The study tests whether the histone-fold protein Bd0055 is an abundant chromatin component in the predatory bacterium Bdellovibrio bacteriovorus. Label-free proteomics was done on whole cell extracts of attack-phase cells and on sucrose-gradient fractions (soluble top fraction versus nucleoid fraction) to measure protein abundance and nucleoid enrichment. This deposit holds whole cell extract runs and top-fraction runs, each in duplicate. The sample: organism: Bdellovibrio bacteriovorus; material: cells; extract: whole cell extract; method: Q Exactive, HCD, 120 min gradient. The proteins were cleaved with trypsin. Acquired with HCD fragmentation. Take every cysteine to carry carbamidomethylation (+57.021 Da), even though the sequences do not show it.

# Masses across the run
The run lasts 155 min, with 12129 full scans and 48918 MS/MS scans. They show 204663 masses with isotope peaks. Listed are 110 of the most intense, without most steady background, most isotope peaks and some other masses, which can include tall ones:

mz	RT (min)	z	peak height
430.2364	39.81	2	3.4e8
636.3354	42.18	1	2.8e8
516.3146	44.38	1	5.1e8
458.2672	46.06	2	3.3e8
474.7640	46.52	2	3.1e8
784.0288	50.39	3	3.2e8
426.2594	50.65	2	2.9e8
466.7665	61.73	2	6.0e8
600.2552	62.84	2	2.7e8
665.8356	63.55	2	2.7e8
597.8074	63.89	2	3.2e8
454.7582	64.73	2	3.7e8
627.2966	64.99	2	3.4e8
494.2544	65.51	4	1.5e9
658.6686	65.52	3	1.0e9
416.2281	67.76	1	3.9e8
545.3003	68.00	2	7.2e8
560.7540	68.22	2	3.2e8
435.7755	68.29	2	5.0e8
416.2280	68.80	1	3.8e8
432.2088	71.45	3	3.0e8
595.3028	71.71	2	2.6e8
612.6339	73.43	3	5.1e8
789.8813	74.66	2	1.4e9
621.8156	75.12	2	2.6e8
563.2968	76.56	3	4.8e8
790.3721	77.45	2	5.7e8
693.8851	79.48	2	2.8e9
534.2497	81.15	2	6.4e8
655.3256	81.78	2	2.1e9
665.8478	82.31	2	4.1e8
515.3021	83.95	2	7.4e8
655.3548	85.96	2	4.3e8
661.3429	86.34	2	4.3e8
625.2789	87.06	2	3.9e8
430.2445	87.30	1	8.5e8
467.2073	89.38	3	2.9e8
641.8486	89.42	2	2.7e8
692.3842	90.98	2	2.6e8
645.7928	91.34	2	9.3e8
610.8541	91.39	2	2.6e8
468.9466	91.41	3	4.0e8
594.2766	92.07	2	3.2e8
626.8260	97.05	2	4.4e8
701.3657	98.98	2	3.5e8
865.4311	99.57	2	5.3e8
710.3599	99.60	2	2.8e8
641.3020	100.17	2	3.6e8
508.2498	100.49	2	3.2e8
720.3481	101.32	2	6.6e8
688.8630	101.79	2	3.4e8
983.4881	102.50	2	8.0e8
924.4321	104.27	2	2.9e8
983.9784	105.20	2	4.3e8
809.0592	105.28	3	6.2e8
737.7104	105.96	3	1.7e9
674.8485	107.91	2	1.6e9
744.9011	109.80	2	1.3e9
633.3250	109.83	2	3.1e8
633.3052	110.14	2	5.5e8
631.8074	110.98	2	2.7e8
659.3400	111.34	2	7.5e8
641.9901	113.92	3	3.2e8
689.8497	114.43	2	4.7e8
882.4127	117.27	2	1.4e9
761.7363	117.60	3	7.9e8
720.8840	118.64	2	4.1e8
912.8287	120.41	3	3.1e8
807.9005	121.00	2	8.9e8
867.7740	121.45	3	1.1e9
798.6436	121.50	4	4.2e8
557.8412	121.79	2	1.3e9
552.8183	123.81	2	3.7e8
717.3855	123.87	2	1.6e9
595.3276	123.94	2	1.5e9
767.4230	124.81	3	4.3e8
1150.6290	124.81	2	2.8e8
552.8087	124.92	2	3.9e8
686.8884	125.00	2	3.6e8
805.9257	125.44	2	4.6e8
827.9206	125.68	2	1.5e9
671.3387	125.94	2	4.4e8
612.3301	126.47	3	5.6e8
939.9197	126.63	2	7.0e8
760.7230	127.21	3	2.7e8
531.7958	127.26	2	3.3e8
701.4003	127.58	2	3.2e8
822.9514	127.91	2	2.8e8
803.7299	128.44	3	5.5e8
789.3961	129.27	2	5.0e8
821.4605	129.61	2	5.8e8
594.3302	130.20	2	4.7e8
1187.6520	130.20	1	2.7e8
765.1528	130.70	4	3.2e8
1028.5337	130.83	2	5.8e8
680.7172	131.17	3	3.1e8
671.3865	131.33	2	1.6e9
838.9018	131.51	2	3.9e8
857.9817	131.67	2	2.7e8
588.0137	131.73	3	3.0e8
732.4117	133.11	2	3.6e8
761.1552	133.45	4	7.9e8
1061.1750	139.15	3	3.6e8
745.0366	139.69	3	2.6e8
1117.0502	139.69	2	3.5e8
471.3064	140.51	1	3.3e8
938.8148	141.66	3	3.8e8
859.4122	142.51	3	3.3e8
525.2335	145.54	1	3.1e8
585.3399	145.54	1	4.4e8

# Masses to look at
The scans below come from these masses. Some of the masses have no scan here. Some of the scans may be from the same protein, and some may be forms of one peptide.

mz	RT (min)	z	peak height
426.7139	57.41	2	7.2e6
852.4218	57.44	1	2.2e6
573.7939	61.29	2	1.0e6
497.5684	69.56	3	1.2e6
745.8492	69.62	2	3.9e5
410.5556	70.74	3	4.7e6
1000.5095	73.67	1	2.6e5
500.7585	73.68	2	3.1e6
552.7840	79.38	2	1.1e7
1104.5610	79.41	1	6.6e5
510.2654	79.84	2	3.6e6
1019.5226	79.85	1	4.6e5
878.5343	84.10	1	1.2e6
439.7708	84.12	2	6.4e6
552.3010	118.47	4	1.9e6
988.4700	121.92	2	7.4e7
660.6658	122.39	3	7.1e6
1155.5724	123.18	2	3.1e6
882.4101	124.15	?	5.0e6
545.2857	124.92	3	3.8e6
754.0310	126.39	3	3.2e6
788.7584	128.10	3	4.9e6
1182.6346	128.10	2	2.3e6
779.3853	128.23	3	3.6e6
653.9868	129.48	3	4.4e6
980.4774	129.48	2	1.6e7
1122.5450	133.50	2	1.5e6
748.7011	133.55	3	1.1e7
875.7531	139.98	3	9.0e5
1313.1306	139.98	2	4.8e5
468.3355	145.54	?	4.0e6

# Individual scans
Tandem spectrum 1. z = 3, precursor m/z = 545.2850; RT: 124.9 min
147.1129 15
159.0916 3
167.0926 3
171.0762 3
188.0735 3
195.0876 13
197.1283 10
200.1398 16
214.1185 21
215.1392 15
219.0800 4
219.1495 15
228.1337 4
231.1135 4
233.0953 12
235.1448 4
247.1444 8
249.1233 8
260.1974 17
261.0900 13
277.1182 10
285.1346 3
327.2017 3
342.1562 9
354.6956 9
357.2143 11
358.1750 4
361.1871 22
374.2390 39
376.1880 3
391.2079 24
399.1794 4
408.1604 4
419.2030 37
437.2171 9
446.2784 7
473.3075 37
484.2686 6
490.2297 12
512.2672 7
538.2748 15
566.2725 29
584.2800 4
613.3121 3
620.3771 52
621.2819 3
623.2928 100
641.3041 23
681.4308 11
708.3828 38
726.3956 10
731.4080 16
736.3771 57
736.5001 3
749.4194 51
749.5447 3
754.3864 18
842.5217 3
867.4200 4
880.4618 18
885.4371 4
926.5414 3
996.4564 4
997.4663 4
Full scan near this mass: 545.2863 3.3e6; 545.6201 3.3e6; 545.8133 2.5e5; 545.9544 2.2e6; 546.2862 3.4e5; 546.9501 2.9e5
Interpreted peaks:
y_1	147.11
internal-GH-CO	167.09
internal-GH	195.09
internal-NI-CO	200.14
internal-VN	214.12
a_2	215.14
internal-FV-CO	219.15
internal-NI	228.13
internal-ME-CO	233.10
internal-FV	247.14
internal-EF-CO	249.12
y_2	260.20
internal-ME	261.09
internal-EF	277.12
internal-HF	285.13
internal-VNI	327.20
internal-GHF	342.16
y_3-NH3	357.21
internal-EFV-H2O	358.18
internal-FVN	361.19
y_3	374.24
internal-EFV	376.19
internal-GHFG	399.18
internal-MEF	408.16
b_4-H2O	419.20
b_4	437.22
y_4	473.31
internal-EFVN	490.23
b_5-H2O	566.27
b_5	584.28
a_6	613.31
y_5	620.38
b_6-H2O	623.29
b_6	641.30
a_7	726.40
y_6-H2O	731.41
b_7-H2O	736.38
y_6	749.42
b_7	754.39
b_8-H2O	867.42
y_7	880.46
b_8	885.44
b_9-H2O	996.46
b_9-H2O 13C	997.47
Best match: ELGHFGIMEFVNIK [99%]
Source protein: Succinate-semialdehyde dehydrogenase (NADP+) (gabD, Q6MLS9)

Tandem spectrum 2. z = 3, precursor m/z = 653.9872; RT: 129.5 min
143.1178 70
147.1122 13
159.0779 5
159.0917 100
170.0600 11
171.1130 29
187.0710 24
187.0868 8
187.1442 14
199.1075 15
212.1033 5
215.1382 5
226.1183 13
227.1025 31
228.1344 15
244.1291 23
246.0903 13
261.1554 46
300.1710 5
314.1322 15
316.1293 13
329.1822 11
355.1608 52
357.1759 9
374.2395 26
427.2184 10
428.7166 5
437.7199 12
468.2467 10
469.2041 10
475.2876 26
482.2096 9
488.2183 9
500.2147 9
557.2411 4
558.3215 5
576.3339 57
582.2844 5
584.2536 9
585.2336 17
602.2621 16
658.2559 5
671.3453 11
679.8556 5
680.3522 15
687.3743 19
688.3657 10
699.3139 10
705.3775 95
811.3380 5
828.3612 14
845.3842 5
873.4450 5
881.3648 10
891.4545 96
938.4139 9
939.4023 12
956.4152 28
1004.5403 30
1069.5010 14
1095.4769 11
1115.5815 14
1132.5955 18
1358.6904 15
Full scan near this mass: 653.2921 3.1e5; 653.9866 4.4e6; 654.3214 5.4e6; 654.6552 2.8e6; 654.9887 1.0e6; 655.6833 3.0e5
Interpreted peaks:
a_2	143.12
y_1	147.11
internal-GE-CO	159.08
imm W	159.09
b_2	171.11
internal-GE	187.07
internal-TL-CO	187.14
internal-PE-CO	199.11
internal-NP	212.10
internal-TL	215.14
internal-PE	227.10
b_3	228.13
y_2-NH3	244.13
internal-MN	246.09
y_2	261.16
internal-LW	300.17
internal-WE	316.13
a_4	329.18
internal-PEQ	355.16
b_4	357.18
y_3	374.24
y_7-NH3 2+	437.72
internal-PEQL	468.25
internal-NPEQ	469.20
y_4	475.29
b_5	488.22
y_5-H2O	558.32
y_5	576.33
b_6-H2O	584.25
b_6-NH3	585.23
b_6	602.26
y_11-NH3 2+	671.35
y_11 2+	679.86
y_6-H2O	687.37
b_7	699.31
y_6	705.38
b_8-NH3	811.34
b_8	828.36
y_7-H2O	873.45
y_7	891.45
b_9-H2O	938.41
b_9	956.42
y_8	1004.54
b_10	1069.50
y_9-NH3	1115.58
y_9	1132.60
y_11	1358.69
Best match: GLGEMNPEQLWETTLNK [99%]
Source protein: DNA gyrase subunit B (gyrB, Q6MRR8)

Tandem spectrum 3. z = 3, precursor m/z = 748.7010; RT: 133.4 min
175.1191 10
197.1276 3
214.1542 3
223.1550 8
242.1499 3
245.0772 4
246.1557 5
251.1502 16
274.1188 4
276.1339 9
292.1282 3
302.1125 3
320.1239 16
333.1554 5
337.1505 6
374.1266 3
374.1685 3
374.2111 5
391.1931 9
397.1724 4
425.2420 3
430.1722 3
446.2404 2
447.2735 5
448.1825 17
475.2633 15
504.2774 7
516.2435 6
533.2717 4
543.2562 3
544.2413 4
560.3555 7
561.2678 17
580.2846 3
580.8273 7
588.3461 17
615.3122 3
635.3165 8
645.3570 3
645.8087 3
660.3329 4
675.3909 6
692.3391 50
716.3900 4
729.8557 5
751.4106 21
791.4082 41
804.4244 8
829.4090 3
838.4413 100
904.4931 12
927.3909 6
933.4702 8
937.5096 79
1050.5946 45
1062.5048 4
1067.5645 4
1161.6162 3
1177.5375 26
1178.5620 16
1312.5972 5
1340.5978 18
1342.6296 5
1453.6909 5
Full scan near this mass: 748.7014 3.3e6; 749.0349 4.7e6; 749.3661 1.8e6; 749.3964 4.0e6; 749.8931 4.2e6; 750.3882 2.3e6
Interpreted peaks:
y_1	175.12
a_2	223.16
b_2	251.15
y_3-NH3	374.17
y_3	391.19
internal-PVLD	425.24
b_4	447.27
y_4	504.28
b_5	560.36
y_5	635.32
y_6	692.34
y_7	791.41
b_7	804.42
y_8	904.49
b_8	933.47
b_9	1062.50
y_9	1067.56
b_10	1177.54
a_11	1312.60
b_11	1340.60
b_12	1453.69
Best match: HLPVLDEEEDYIVGMLSER [99%]
Source protein: CBS domain-containing protein (Bd3203, Q6MIF6)

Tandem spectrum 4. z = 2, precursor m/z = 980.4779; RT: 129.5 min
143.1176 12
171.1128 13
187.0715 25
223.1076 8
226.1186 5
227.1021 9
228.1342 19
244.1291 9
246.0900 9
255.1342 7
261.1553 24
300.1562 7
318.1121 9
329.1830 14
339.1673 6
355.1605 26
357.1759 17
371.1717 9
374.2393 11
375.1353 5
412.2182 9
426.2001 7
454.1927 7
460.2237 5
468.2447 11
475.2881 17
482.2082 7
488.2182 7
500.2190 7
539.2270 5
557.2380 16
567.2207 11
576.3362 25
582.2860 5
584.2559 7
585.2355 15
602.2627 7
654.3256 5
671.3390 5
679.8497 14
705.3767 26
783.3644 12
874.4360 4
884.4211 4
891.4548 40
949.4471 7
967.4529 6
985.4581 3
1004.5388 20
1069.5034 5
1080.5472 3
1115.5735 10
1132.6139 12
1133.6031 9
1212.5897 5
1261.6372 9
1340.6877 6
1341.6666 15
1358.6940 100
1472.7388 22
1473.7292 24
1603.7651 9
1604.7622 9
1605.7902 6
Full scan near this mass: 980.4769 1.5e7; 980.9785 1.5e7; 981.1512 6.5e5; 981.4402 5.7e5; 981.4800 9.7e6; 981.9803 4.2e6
Same neutral mass as scan 2, in a different charge state and at about the same time. Shared peaks include scan 2's y_3, y_4, y_5, y_6, y_7, y_8, y_11 and y_11 2+.
Interpreted peaks:
a_2	143.12
b_2	171.11
internal-GE	187.07
internal-PE	227.10
b_3	228.13
y_2-NH3	244.13
internal-MN	246.09
y_2	261.16
internal-LGE	300.16
internal-GEM	318.11
a_4	329.18
b_4-H2O	339.17
internal-PEQ	355.16
b_4	357.18
y_3	374.24
internal-EMN	375.14
a_5	460.22
internal-PEQL	468.24
y_4	475.29
b_5	488.22
y_5	576.34
b_6-H2O	584.26
b_6-NH3	585.24
b_6	602.26
internal-PEQLW	654.33
y_11-NH3 2+	671.34
y_11 2+	679.85
y_6	705.38
internal-PEQLWE	783.36
y_7-NH3	874.44
y_7	891.45
y_8	1004.54
b_10	1069.50
y_9-NH3	1115.57
y_10	1261.64
y_11-H2O	1340.69
y_11-NH3	1341.67
y_11	1358.69
y_12	1472.74
y_13	1603.77
y_13 13C	1604.76
Best match: GLGEMNPEQLWETTLNK [99%]
Source protein: DNA gyrase subunit B (gyrB, Q6MRR8)

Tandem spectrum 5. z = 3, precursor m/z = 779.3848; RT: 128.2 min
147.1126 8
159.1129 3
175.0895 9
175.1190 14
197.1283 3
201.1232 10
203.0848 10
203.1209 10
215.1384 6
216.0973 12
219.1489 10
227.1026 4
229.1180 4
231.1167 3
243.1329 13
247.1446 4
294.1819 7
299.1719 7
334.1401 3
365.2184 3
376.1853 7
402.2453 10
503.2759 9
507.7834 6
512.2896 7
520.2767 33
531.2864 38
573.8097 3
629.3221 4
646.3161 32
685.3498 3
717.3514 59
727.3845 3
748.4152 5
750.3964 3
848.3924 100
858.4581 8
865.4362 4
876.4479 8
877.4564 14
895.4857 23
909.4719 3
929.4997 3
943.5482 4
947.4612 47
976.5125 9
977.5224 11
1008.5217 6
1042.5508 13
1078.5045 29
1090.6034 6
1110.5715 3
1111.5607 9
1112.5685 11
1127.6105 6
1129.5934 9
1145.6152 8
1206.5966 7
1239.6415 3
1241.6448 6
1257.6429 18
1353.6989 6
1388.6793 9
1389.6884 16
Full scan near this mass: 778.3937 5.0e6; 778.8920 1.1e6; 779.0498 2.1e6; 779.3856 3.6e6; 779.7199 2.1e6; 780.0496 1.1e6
Interpreted peaks:
internal-MA-CO	175.09
y_1	175.12
internal-MA	203.08
internal-MV-CO	203.12
internal-EL-CO	215.14
internal-SQ	216.10
a_2	219.15
internal-MV	231.12
internal-EL	243.13
b_2	247.14
internal-PGPL	365.22
y_3	402.25
internal-PGPLF	512.29
y_4	531.29
b_11 2+	629.32
y_5	646.32
b_6	685.35
y_6	717.35
y_7	848.39
b_8	895.49
y_8	947.46
b_9	1042.55
y_9	1078.50
b_10-H2O	1111.56
b_10-H2O 13C	1112.57
b_10	1129.59
b_11-H2O	1239.64
b_11	1257.64
b_12	1388.68
b_12 13C	1389.69
Best match: FVFHPGPLFSQMVMADELNR at M+1 [99%]
Source protein: Methanol dehydrogenase regulatory protein (moxR, Q6MGN9)

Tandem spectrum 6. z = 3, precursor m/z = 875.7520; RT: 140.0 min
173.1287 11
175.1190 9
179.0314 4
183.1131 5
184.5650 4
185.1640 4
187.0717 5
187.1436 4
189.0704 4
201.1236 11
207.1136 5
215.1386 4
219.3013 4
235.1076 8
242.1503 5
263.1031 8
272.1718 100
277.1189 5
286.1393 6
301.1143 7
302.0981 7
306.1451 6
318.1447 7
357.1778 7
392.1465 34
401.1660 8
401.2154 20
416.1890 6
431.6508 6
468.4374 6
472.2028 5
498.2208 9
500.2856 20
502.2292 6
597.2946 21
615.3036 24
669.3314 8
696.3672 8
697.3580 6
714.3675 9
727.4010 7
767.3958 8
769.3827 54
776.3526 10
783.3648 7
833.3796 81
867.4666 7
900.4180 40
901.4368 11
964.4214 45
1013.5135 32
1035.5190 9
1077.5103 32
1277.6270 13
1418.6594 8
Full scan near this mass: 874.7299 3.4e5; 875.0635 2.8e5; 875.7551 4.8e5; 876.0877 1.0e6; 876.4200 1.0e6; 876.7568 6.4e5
Interpreted peaks:
a_2	173.13
y_1	175.12
b_2-H2O	183.11
internal-DA	187.07
internal-TI-CO	187.14
internal-MG	189.07
b_2	201.12
internal-FS-CO	207.11
internal-TI	215.14
internal-FS	235.11
internal-AVA	242.15
y_2	272.17
internal-DAV	286.14
internal-DDA	302.10
internal-DAVA	357.18
internal-DDAV	401.17
y_3	401.22
y_4	500.29
b_6-H2O	597.29
b_6	615.30
b_7-H2O	696.37
b_7	714.37
b_8-H2O	767.40
y_7-CH4SO	769.38
y_6	776.35
y_7	833.38
y_8	964.42
y_9-CH4SO	1013.51
y_9	1077.51
y_11	1277.63
Best match: VTIDDAVAADETFSILMGEM(+15.99)VEPR [99%]
Source protein: DNA gyrase subunit B (gyrB, Q6MRR8)

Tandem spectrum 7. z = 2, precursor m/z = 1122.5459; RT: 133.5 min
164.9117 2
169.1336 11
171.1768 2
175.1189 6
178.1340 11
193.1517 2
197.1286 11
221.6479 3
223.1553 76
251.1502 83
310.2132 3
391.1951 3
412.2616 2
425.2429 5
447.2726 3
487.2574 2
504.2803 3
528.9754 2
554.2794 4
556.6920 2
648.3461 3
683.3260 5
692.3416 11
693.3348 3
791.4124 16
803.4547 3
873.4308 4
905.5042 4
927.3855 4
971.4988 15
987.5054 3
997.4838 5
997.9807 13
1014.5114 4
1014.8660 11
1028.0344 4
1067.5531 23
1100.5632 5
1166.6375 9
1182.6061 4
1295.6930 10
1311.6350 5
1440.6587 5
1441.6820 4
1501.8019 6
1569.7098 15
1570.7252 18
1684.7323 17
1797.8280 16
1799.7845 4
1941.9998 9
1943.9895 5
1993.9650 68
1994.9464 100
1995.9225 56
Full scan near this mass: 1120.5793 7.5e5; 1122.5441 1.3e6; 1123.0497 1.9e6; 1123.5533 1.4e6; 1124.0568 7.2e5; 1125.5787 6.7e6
Same neutral mass as scan 3, at another charge and at about the same time. Shared peaks include that scan's b_2, b_4, y_1, y_3, y_4, y_6, y_7 and y_9.
Interpreted peaks:
internal-PV-CO	169.13
y_1	175.12
internal-PV	197.13
a_2	223.16
b_2	251.15
internal-LPV	310.21
y_3	391.20
internal-PVLD	425.24
b_4	447.27
y_4-NH3	487.26
y_4	504.28
internal-PVLDE	554.28
internal-PVLDEE	683.33
y_6	692.34
y_7	791.41
y_17 2+	997.48
y_9	1067.55
y_11	1311.64
y_12	1440.66
y_13	1569.71
y_13 13C	1570.73
y_14	1684.73
y_15	1797.83
y_17	1993.97
Best match: HLPVLDEEEDYIVGMLSER [99%]
Source protein: CBS domain-containing protein (Bd3203, Q6MIF6)

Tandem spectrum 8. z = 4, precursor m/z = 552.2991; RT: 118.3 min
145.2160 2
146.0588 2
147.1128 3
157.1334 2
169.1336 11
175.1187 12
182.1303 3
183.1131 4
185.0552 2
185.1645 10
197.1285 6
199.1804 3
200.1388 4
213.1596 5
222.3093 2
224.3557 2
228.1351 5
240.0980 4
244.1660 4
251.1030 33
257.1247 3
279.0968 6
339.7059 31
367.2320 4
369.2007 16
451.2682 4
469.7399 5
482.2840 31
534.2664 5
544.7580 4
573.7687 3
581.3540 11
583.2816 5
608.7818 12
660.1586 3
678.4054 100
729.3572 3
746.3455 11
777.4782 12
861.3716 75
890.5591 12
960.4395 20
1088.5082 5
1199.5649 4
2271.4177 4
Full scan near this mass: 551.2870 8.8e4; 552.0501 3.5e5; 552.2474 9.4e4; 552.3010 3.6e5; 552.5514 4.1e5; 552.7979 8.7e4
Interpreted peaks:
internal-VP-CO	169.13
y_1	175.12
internal-VL-CO	185.16
internal-VP	197.13
internal-VQ-CO	200.14
internal-VL	213.16
internal-VQ	228.14
a_2	251.10
internal-QQ	257.12
b_2	279.10
y_6 2+	339.71
internal-PVLG	367.23
y_3	369.20
y_4	482.28
b_4	534.27
b_9 2+	544.76
y_5	581.35
b_10 2+	608.78
y_6	678.41
b_6	746.35
y_7	777.48
b_7	861.37
y_8	890.56
b_8	960.44
b_9	1088.51
Best match: DYVRPDDVQQVLVPVLGHR at M+1 [99%]
Source protein: Methanol dehydrogenase regulatory protein (moxR, Q6MGN9)

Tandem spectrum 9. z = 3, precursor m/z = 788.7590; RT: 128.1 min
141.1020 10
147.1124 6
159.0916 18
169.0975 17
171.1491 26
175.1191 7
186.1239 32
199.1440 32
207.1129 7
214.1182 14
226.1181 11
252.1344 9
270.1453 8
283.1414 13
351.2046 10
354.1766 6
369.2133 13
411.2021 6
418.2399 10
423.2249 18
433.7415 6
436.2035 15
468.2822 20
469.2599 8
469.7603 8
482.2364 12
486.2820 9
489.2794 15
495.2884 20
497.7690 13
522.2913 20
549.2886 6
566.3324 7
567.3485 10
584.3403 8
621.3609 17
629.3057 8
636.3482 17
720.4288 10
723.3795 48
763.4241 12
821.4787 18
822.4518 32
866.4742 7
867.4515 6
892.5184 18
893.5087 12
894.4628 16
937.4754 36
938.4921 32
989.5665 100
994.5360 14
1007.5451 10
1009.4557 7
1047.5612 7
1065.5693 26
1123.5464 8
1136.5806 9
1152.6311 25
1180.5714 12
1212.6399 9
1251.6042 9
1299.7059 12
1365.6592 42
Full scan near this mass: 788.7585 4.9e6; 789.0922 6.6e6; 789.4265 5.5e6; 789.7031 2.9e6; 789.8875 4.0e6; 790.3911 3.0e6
Interpreted peaks:
y_1	147.11
a_2	171.15
b_2	199.14
internal-PAT-H2O	252.13
internal-PAT	270.15
internal-PQG	283.14
internal-APQG	354.18
internal-PATV	369.21
internal-PQGAG	411.20
y_3	423.22
internal-PATVV	468.28
internal-PQGAGA	482.24
y_9-H2O 2+	486.28
y_9 2+	495.29
y_4	522.29
b_7-H2O	566.33
internal-PATVVV	567.35
b_7	584.34
y_5	621.36
y_6	720.43
y_7	821.48
b_10	866.47
y_8	892.52
y_9	989.57
b_12	994.54
b_13-H2O	1047.56
b_13	1065.57
y_10	1152.63
b_14	1212.64
y_11	1299.71
Best match: VVLGGSAPQGAGAFYPATVVVFEK [99%]
Source protein: Succinate-semialdehyde dehydrogenase (NADP+) (gabD, Q6MLS9)
Likely interfering peptide: AYGTMTSAAFGGAGWDVSFAATAR/3 at m/z 789.37, with y_1 175.12, y_4 418.24, y_5 489.28, y_6 636.35, y_7 723.38, y_8 822.45, y_9 937.48, y_11 1180.57, y_14 1365.66

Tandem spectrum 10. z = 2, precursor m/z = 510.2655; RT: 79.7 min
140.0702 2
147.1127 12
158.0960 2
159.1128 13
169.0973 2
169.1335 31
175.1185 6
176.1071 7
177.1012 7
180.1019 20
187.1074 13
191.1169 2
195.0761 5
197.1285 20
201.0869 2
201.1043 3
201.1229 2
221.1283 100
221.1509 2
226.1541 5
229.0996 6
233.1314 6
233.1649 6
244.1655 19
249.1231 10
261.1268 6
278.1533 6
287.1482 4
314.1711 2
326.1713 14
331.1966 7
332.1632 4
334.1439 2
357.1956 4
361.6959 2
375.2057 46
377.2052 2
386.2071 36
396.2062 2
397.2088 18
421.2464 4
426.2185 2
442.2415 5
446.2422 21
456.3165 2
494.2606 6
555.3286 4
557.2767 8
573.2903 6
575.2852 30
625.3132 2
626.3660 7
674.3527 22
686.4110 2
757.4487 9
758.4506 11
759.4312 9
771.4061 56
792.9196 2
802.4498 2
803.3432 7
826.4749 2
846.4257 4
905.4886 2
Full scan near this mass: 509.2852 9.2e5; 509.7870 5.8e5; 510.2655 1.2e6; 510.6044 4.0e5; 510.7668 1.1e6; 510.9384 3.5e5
Interpreted peaks:
y_1	147.11
internal-AP	169.10
internal-PV-CO	169.13
internal-PV	197.13
internal-EA	201.09
internal-PM-CO	201.10
a_2	221.13
internal-PM	229.10
b_2	249.12
y_2-NH3	261.13
y_2	278.15
internal-PVE	326.17
y_3-H2O	357.20
y_3	375.21
y_7-H2O 2+	377.21
y_7 2+	386.21
internal-PVEA	397.21
y_4	446.24
internal-PVEAP	494.26
y_5-H2O	557.28
y_5	575.29
y_6	674.35
y_7	771.41
Best match: TFPVEAPMK [99%]
Source protein: CBS domain-containing protein (Bd3203, Q6MIF6)
Likely interfering peptide: LM(+15.99)AELLSPK/2 at m/z 509.29, with y_2 244.17, y_3 331.20, b_3 332.16, y_6 686.41, y_7 757.45

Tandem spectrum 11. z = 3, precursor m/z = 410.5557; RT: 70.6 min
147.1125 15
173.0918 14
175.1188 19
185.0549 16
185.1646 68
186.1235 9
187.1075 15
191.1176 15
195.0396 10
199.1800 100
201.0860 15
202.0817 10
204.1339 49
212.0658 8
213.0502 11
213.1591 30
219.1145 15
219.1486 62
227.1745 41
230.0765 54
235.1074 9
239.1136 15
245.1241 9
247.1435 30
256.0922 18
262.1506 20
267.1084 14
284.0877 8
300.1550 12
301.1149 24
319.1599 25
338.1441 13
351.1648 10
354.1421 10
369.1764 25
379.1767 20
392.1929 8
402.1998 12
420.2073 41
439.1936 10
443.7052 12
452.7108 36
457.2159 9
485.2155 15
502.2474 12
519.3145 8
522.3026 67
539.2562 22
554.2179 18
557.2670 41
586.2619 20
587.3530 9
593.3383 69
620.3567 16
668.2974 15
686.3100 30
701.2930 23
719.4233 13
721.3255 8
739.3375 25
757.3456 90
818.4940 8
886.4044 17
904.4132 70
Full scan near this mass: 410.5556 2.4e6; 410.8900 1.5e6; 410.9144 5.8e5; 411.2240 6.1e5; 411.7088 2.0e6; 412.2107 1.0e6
Interpreted peaks: none
Best match: unknown

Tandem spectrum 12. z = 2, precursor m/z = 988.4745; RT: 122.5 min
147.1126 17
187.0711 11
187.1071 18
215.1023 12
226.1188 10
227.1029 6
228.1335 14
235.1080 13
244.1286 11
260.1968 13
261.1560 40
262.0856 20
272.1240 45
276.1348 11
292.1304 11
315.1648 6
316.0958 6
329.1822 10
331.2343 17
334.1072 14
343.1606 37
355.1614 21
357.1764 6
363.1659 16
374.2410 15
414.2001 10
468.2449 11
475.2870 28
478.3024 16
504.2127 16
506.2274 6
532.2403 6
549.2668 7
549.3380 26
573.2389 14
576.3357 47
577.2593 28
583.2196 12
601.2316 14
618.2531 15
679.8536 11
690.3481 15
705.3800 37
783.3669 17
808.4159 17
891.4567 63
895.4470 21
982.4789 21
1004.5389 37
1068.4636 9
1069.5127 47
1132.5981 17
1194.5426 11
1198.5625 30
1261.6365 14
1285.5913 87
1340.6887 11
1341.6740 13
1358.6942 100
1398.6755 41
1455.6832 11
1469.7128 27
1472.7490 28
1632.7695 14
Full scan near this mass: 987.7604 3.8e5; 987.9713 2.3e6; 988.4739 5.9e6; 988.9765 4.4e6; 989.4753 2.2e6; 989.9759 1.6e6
Compared with scan 4, this peptide measures about 15.99 Da heavier. Shared peaks include that scan's y_5, y_6, y_7, y_8, y_10, y_11, y_11 2+ and y_12. Moved by the same mass: scan 4's b_5 to 504.21, b_6 to 618.25.
Interpreted peaks:
y_1	147.11
internal-GE	187.07
internal-PE	227.10
b_3	228.13
y_2-NH3	244.13
y_2	261.16
internal-M(+15.99)N	262.09
internal-GEM(+15.99)-H2O	316.10
a_4	329.18
internal-GEM(+15.99)	334.11
internal-PEQ	355.16
b_4	357.18
y_3	374.24
internal-PEQL	468.24
y_4	475.29
b_5	504.21
y_5	576.34
b_6-NH3	601.23
b_6	618.25
y_11 2+	679.85
y_6	705.38
internal-PEQLWE	783.37
y_7	891.46
y_8	1004.54
b_10-NH3	1068.46
y_9	1132.60
y_10	1261.64
y_11-H2O	1340.69
y_11-NH3	1341.67
y_11	1358.69
y_12	1472.75
Best match: GLGEM(+15.99)NPEQLWETTLNK [99%]
Source protein: DNA gyrase subunit B (gyrB, Q6MRR8)

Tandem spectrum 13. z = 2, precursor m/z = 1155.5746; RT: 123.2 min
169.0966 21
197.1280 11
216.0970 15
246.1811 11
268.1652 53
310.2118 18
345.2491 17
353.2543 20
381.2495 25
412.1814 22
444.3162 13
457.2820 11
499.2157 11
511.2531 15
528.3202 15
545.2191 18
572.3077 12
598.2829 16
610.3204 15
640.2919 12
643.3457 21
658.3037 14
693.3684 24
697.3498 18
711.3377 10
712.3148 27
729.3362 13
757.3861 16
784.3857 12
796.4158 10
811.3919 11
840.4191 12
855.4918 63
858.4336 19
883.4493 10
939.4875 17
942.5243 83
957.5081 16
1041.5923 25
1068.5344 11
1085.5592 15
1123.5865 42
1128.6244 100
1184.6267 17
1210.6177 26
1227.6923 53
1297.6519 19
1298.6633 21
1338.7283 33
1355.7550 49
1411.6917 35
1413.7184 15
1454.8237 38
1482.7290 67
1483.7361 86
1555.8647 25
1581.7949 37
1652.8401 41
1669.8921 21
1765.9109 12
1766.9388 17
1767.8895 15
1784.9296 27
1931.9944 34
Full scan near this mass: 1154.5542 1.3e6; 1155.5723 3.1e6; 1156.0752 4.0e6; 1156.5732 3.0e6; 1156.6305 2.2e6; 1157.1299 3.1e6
Interpreted peaks:
b_2	216.10
b_5	545.22
b_6-H2O	640.29
b_6	658.30
y_7	693.37
y_14-H2O 2+	697.35
b_7-NH3	712.31
b_7	729.34
y_11	1123.59
y_12	1210.62
y_13	1297.65
y_13 13C	1298.66
y_14	1411.69
y_15	1482.73
y_15 13C	1483.74
y_16	1581.79
y_17	1652.84
y_18	1765.91
Best match: NTEEALAVANSSPYGLGGGVFTR [90%]
Source protein: Succinate-semialdehyde dehydrogenase (NADP+) (gabD, Q6MLS9)

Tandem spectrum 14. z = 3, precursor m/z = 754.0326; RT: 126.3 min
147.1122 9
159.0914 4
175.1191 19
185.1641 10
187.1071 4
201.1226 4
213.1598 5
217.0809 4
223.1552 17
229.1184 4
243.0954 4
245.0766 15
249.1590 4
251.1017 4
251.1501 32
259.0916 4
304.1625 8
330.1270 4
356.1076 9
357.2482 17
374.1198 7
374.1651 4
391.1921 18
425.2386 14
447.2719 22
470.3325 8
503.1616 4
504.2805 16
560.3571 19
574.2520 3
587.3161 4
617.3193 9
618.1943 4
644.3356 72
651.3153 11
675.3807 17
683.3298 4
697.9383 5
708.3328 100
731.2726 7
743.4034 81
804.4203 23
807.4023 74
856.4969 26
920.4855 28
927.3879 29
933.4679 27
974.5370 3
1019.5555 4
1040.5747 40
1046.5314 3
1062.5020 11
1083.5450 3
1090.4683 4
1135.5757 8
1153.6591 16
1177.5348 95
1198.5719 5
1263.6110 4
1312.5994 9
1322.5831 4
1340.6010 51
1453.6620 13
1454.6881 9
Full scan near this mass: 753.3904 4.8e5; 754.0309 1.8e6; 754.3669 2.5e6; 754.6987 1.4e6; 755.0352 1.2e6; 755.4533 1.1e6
Relative to scan 3, the neutral mass is about 15.99 Da heavier. Shared peaks include that scan's b_8, b_9, b_10, b_11, b_12, y_1, y_3 and y_4. Moved by the same mass: scan 3's y_5 to 651.32, y_6 to 708.33, y_7 to 807.40, y_8 to 920.49, y_9 to 1083.55.
Interpreted peaks:
y_1	175.12
internal-VL-CO	185.16
internal-LS	201.12
internal-VL	213.16
internal-SE	217.08
a_2	223.16
internal-LD	229.12
internal-DE	245.08
b_2	251.15
internal-EE	259.09
y_2	304.16
internal-DEE-H2O	356.11
internal-DEE	374.12
y_3-NH3	374.17
y_3	391.19
internal-PVLD	425.24
b_4	447.27
internal-DEEE	503.16
y_4	504.28
b_5	560.36
y_5-CH4SO	587.32
y_6-CH4SO	644.34
y_5	651.32
b_6	675.38
y_6	708.33
y_7-CH4SO	743.40
b_7	804.42
y_7	807.40
y_8	920.49
b_8	933.47
y_9-CH4SO	1019.56
b_9	1062.50
y_9	1083.55
b_10	1177.53
y_10	1198.57
a_11	1312.60
b_11-H2O	1322.58
b_11	1340.60
b_12	1453.66
Best match: HLPVLDEEEDYIVGM(+15.99)LSER [99%]
Source protein: CBS domain-containing protein (Bd3203, Q6MIF6)

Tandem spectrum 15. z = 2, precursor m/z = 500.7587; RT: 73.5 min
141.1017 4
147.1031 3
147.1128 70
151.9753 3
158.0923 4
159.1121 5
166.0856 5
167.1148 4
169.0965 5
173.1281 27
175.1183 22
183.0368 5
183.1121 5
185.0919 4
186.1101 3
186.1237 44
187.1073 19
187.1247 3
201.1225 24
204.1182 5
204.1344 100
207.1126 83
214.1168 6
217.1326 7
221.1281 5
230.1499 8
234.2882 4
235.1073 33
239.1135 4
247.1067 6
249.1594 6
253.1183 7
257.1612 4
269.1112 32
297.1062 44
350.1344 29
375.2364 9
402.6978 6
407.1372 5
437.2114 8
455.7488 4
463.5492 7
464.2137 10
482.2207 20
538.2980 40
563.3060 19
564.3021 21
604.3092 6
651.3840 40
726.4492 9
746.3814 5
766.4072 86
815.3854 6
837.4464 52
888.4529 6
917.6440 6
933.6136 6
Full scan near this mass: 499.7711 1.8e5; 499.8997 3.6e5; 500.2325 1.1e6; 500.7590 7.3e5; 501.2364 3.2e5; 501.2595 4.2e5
Interpreted peaks:
y_1-NH3	158.09
y_1	175.12
a_2	207.11
b_2	235.11
y_2-NH3	257.16
b_3	350.13
y_3	375.24
y_4	538.30
y_5	651.38
y_6	766.41
y_7	837.45
Best match: YADIYTVR [99%]
Source protein: DNA gyrase subunit B (gyrB, Q6MRR8)

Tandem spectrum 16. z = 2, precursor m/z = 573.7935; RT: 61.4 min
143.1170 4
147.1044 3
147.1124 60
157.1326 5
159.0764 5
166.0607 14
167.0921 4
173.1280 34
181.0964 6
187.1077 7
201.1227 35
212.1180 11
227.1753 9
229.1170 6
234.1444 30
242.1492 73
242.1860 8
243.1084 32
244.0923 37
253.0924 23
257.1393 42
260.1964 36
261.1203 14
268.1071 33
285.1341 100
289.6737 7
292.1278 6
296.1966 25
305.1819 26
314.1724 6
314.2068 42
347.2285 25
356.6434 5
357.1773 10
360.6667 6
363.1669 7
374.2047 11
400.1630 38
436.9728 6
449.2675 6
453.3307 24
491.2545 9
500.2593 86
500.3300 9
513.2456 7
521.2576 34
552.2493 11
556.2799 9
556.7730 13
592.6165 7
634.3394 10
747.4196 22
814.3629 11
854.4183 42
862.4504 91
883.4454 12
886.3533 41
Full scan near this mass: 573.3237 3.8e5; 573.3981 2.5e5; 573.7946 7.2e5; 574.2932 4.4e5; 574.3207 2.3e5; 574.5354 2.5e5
Interpreted peaks:
y_1	147.11
internal-AS	159.08
internal-IS-CO	173.13
internal-IS	201.12
internal-LI	227.18
internal-DL	229.12
y_2	234.14
internal-HD	253.09
a_2	257.14
b_2	285.13
internal-LIS-H2O	296.20
y_3	305.18
internal-LIS	314.21
b_3	400.16
y_9-H2O 2+	491.25
y_9 2+	500.26
b_4	513.25
y_5	521.26
y_6	634.34
y_7	747.42
y_8	862.45
Best match: FHDLISEASK [99%]
Source protein: Methanol dehydrogenase regulatory protein (moxR, Q6MGN9)

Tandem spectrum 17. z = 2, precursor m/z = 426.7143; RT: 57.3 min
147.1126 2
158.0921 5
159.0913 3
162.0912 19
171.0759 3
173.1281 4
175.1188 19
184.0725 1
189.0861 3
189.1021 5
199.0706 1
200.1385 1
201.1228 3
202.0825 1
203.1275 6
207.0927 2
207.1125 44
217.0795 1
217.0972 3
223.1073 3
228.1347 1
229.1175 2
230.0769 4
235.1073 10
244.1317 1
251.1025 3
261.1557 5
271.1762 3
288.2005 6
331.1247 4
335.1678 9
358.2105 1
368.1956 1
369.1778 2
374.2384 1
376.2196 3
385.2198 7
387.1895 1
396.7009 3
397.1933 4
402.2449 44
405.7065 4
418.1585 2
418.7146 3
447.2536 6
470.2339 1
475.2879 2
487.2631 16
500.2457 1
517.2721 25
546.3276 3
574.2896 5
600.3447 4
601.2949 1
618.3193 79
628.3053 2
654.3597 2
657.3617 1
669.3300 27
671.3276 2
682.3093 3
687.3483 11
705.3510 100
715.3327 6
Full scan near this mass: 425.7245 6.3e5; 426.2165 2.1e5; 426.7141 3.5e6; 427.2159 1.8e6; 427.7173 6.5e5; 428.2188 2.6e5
Interpreted peaks:
y_1-NH3	158.09
internal-ST-H2O	171.08
y_1	175.12
internal-ST	189.09
internal-TD-H2O	199.07
internal-NL-CO	200.14
internal-DN-CO	202.08
a_2	207.11
internal-TD	217.08
b_2-H2O	217.10
internal-NL	228.13
internal-DN	230.08
b_2	235.11
y_2-NH3	271.18
y_2	288.20
internal-TDN	331.12
y_3-NH3	385.22
y_3	402.24
internal-STDN	418.16
y_4-NH3	500.25
y_4	517.27
y_5-NH3	601.29
y_5	618.32
y_6	705.35
Best match: FSTDNLR [99%]
Source protein: DNA gyrase subunit B (gyrB, Q6MRR8)

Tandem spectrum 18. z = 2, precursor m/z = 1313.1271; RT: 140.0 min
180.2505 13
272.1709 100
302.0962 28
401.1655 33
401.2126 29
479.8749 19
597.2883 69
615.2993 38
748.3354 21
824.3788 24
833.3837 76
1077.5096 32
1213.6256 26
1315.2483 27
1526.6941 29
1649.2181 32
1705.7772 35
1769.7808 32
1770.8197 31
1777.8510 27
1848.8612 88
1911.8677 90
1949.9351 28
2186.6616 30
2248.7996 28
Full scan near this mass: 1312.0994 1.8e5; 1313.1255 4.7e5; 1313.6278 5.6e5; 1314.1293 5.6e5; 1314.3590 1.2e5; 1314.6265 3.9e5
Same neutral mass as scan 6, in a different charge state and at about the same time. The peaks in common include that scan's b_6, y_2, y_3, y_7 and y_9.
Interpreted peaks:
y_2	272.17
internal-DDA	302.10
internal-DDAV	401.17
y_3	401.21
b_6-H2O	597.29
b_6	615.30
y_7	833.38
y_9	1077.51
y_11-CH4SO	1213.63
y_15	1769.78
y_17	1911.87
Best match: VTIDDAVAADETFSILMGEM(+15.99)VEPR [85%]
Source protein: DNA gyrase subunit B (gyrB, Q6MRR8)

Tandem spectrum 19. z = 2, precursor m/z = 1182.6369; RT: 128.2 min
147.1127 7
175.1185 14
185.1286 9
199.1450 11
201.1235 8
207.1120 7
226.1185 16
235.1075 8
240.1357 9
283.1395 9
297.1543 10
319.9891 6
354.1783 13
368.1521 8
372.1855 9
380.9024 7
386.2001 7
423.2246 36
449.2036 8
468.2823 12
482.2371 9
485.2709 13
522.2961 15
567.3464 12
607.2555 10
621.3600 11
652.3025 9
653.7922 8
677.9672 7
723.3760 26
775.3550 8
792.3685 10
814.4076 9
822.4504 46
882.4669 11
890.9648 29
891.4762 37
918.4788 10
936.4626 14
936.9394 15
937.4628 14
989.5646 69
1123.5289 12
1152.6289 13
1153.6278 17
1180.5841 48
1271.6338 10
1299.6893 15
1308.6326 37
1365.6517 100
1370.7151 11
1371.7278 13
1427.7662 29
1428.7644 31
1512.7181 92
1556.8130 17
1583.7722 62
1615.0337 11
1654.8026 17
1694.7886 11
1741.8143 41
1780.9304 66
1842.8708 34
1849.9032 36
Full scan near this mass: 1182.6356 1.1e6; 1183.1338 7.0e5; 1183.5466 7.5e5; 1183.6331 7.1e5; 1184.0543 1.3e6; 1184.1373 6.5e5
The same neutral mass as scan 9, in a different charge state and at about the same time. Recurring here: scan 9's b_2, y_1, y_3, y_4, y_5, y_9, y_10 and y_11.
Interpreted peaks:
y_1	147.11
b_2	199.15
internal-PQG	283.14
internal-APQ	297.15
internal-APQG	354.18
y_3	423.22
internal-PATVV	468.28
internal-PQGAGA	482.24
y_4	522.30
internal-PATVVV	567.35
y_5	621.36
y_17-NH3 2+	882.47
y_17 2+	890.96
y_9	989.56
y_10	1152.63
y_10 13C	1153.63
y_11	1299.69
y_12	1370.72
y_12 13C	1371.73
y_13	1427.77
y_13 13C	1428.76
y_17	1780.93
Best match: VVLGGSAPQGAGAFYPATVVVFEK [90%]
Source protein: Succinate-semialdehyde dehydrogenase (NADP+) (gabD, Q6MLS9)

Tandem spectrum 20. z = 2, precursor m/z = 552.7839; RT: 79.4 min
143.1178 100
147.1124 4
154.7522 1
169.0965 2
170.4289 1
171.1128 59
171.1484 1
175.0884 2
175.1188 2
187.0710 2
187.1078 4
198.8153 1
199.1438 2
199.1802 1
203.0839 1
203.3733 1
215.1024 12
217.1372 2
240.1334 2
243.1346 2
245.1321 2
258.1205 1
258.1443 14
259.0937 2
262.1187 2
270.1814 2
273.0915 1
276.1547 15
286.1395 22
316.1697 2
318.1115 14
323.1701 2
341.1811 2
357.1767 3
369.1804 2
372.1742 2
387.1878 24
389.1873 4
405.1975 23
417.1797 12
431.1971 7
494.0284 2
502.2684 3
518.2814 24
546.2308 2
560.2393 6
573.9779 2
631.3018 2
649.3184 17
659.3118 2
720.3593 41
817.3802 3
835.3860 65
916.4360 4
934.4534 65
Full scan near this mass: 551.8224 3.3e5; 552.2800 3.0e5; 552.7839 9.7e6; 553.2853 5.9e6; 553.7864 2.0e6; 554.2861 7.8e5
Interpreted peaks:
a_2	143.12
y_1	147.11
b_2	171.11
internal-VV-CO	171.15
internal-AM-CO	175.09
internal-DA	187.07
internal-VD-CO	187.11
internal-VV	199.14
internal-AM	203.08
internal-VD	215.10
internal-MI-CO	217.14
internal-IE	243.13
internal-MI	245.13
y_2-H2O	258.14
internal-EE	259.09
b_3	270.18
y_2	276.15
internal-VDA	286.14
internal-AMI	316.17
internal-DAM	318.11
internal-IEE	372.17
y_3-H2O	387.19
y_3	405.20
internal-VDAM	417.18
internal-DAMI	431.20
y_4	518.28
y_5	649.32
y_6	720.36
y_7-H2O	817.38
y_7	835.39
y_8-H2O	916.44
y_8	934.45
Best match: AVVDAMIEEK [99%]
Source protein: CBS domain-containing protein (Bd3203, Q6MIF6)

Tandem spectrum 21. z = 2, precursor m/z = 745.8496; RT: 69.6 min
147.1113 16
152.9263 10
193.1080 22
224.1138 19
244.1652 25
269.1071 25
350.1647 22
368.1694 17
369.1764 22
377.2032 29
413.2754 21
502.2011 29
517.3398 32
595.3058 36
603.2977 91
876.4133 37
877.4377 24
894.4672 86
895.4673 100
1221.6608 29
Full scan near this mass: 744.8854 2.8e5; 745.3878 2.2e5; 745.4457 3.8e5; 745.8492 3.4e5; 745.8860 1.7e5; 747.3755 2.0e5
Interpreted peaks:
y_1	147.11
y_3	377.20
b_4	502.20
y_5	603.30
y_7	876.41
Best match: SYNHLSWPETEK [90%]
Source protein: Succinate-semialdehyde dehydrogenase (NADP+) (gabD, Q6MLS9)

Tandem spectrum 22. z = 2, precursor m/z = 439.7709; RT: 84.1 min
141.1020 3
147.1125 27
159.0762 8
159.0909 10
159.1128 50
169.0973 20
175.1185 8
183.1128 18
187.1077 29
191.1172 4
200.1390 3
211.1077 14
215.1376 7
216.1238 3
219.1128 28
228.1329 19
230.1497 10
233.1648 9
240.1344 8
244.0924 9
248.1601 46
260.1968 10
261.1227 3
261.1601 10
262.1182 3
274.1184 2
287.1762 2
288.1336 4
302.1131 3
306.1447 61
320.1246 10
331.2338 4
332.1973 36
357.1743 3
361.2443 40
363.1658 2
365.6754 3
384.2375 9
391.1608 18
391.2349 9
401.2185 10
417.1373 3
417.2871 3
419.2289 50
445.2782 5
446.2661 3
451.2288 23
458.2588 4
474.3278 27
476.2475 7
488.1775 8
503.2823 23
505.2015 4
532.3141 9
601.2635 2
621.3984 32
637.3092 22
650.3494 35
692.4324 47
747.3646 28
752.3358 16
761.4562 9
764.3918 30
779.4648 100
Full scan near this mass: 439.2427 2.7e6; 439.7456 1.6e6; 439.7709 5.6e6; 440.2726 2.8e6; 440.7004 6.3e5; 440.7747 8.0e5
Interpreted peaks:
y_1	147.11
internal-SA	159.08
a_2	159.11
b_2-H2O	169.10
b_2	187.11
internal-AF-CO	191.12
internal-IT	215.14
internal-AF	219.11
a_3	230.15
internal-FL-CO	233.16
b_3-H2O	240.13
y_2	248.16
internal-FL	261.16
internal-SAF-H2O	288.13
internal-SAF	306.14
internal-AFL	332.20
y_3	361.24
internal-SAFL	419.23
internal-AFLI	445.28
y_4	474.33
y_5	621.40
y_6	692.43
y_7-H2O	761.46
y_7	779.46
Best match: VSAFLITK [99%]
Source protein: CBS domain-containing protein (Bd3203, Q6MIF6)
Likely interfering peptide: INFGDAIK/2 at m/z 439.24, with b_2 228.13, y_2 260.20, y_3 331.23, y_5 503.28, y_6 650.35, y_7 764.39

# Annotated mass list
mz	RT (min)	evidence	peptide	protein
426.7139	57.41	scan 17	FSTDNLR	gyrB
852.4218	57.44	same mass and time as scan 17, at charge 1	FSTDNLR	gyrB
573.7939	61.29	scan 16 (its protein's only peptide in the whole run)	FHDLISEASK	moxR (rests on one peptide)
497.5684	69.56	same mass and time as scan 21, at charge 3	SYNHLSWPETEK	gabD
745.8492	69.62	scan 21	SYNHLSWPETEK	gabD
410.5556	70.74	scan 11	unassigned	-
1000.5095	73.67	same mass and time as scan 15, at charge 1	YADIYTVR	gyrB
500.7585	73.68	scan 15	YADIYTVR	gyrB
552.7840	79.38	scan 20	AVVDAMIEEK	CBS domain-containing protein (Q6MIF6)
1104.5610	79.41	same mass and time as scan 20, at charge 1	AVVDAMIEEK	CBS domain-containing protein (Q6MIF6)
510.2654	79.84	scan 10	TFPVEAPMK	CBS domain-containing protein (Q6MIF6)
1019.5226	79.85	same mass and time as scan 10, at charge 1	TFPVEAPMK	CBS domain-containing protein (Q6MIF6)
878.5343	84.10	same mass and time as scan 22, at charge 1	VSAFLITK	CBS domain-containing protein (Q6MIF6)
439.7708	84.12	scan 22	VSAFLITK	CBS domain-containing protein (Q6MIF6)
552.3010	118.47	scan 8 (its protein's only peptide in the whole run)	DYVRPDDVQQVLVPVLGHR at M+1	moxR (rests on one peptide)
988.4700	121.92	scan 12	GLGEM(+15.99)NPEQLWETTLNK	gyrB
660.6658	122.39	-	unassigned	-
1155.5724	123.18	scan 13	NTEEALAVANSSPYGLGGGVFTR	gabD
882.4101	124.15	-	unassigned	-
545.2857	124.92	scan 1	ELGHFGIMEFVNIK	gabD
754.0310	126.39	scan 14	HLPVLDEEEDYIVGM(+15.99)LSER	CBS domain-containing protein (Q6MIF6)
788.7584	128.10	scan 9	VVLGGSAPQGAGAFYPATVVVFEK	gabD
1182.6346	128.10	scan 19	VVLGGSAPQGAGAFYPATVVVFEK	gabD
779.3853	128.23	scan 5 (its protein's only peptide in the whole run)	FVFHPGPLFSQMVMADELNR at M+1	moxR (rests on one peptide)
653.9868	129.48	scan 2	GLGEMNPEQLWETTLNK	gyrB
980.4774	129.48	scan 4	GLGEMNPEQLWETTLNK	gyrB
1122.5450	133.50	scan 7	HLPVLDEEEDYIVGMLSER	CBS domain-containing protein (Q6MIF6)
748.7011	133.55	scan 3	HLPVLDEEEDYIVGMLSER	CBS domain-containing protein (Q6MIF6)
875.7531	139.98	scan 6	VTIDDAVAADETFSILMGEM(+15.99)VEPR	gyrB
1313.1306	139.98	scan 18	VTIDDAVAADETFSILMGEM(+15.99)VEPR	gyrB
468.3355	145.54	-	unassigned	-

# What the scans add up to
- Scans 1, 9, 13, 19 and 21: 4 peptides of Succinate-semialdehyde dehydrogenase (NADP+) (gabD, Q6MLS9). These scans cover residues 17-28, 319-342, 364-386 and 429-442 of its 449 residues.
- Scans 2, 4, 6, 12, 15, 17 and 18: 4 peptides of DNA gyrase subunit B (gyrB, Q6MRR8). These scans cover residues 663-670, 679-685, 743-759 and 767-790 of its 806 residues.
- Scans 3, 7, 10, 14, 20 and 22: 4 peptides of CBS domain-containing protein (Bd3203, Q6MIF6). These scans cover residues 36-54 and 76-102 of its 156 residues.
- Scans 5, 8 and 16: 3 peptides of Methanol dehydrogenase regulatory protein (moxR, Q6MGN9). These scans cover residues 29-38, 112-131 and 285-303 of its 328 residues.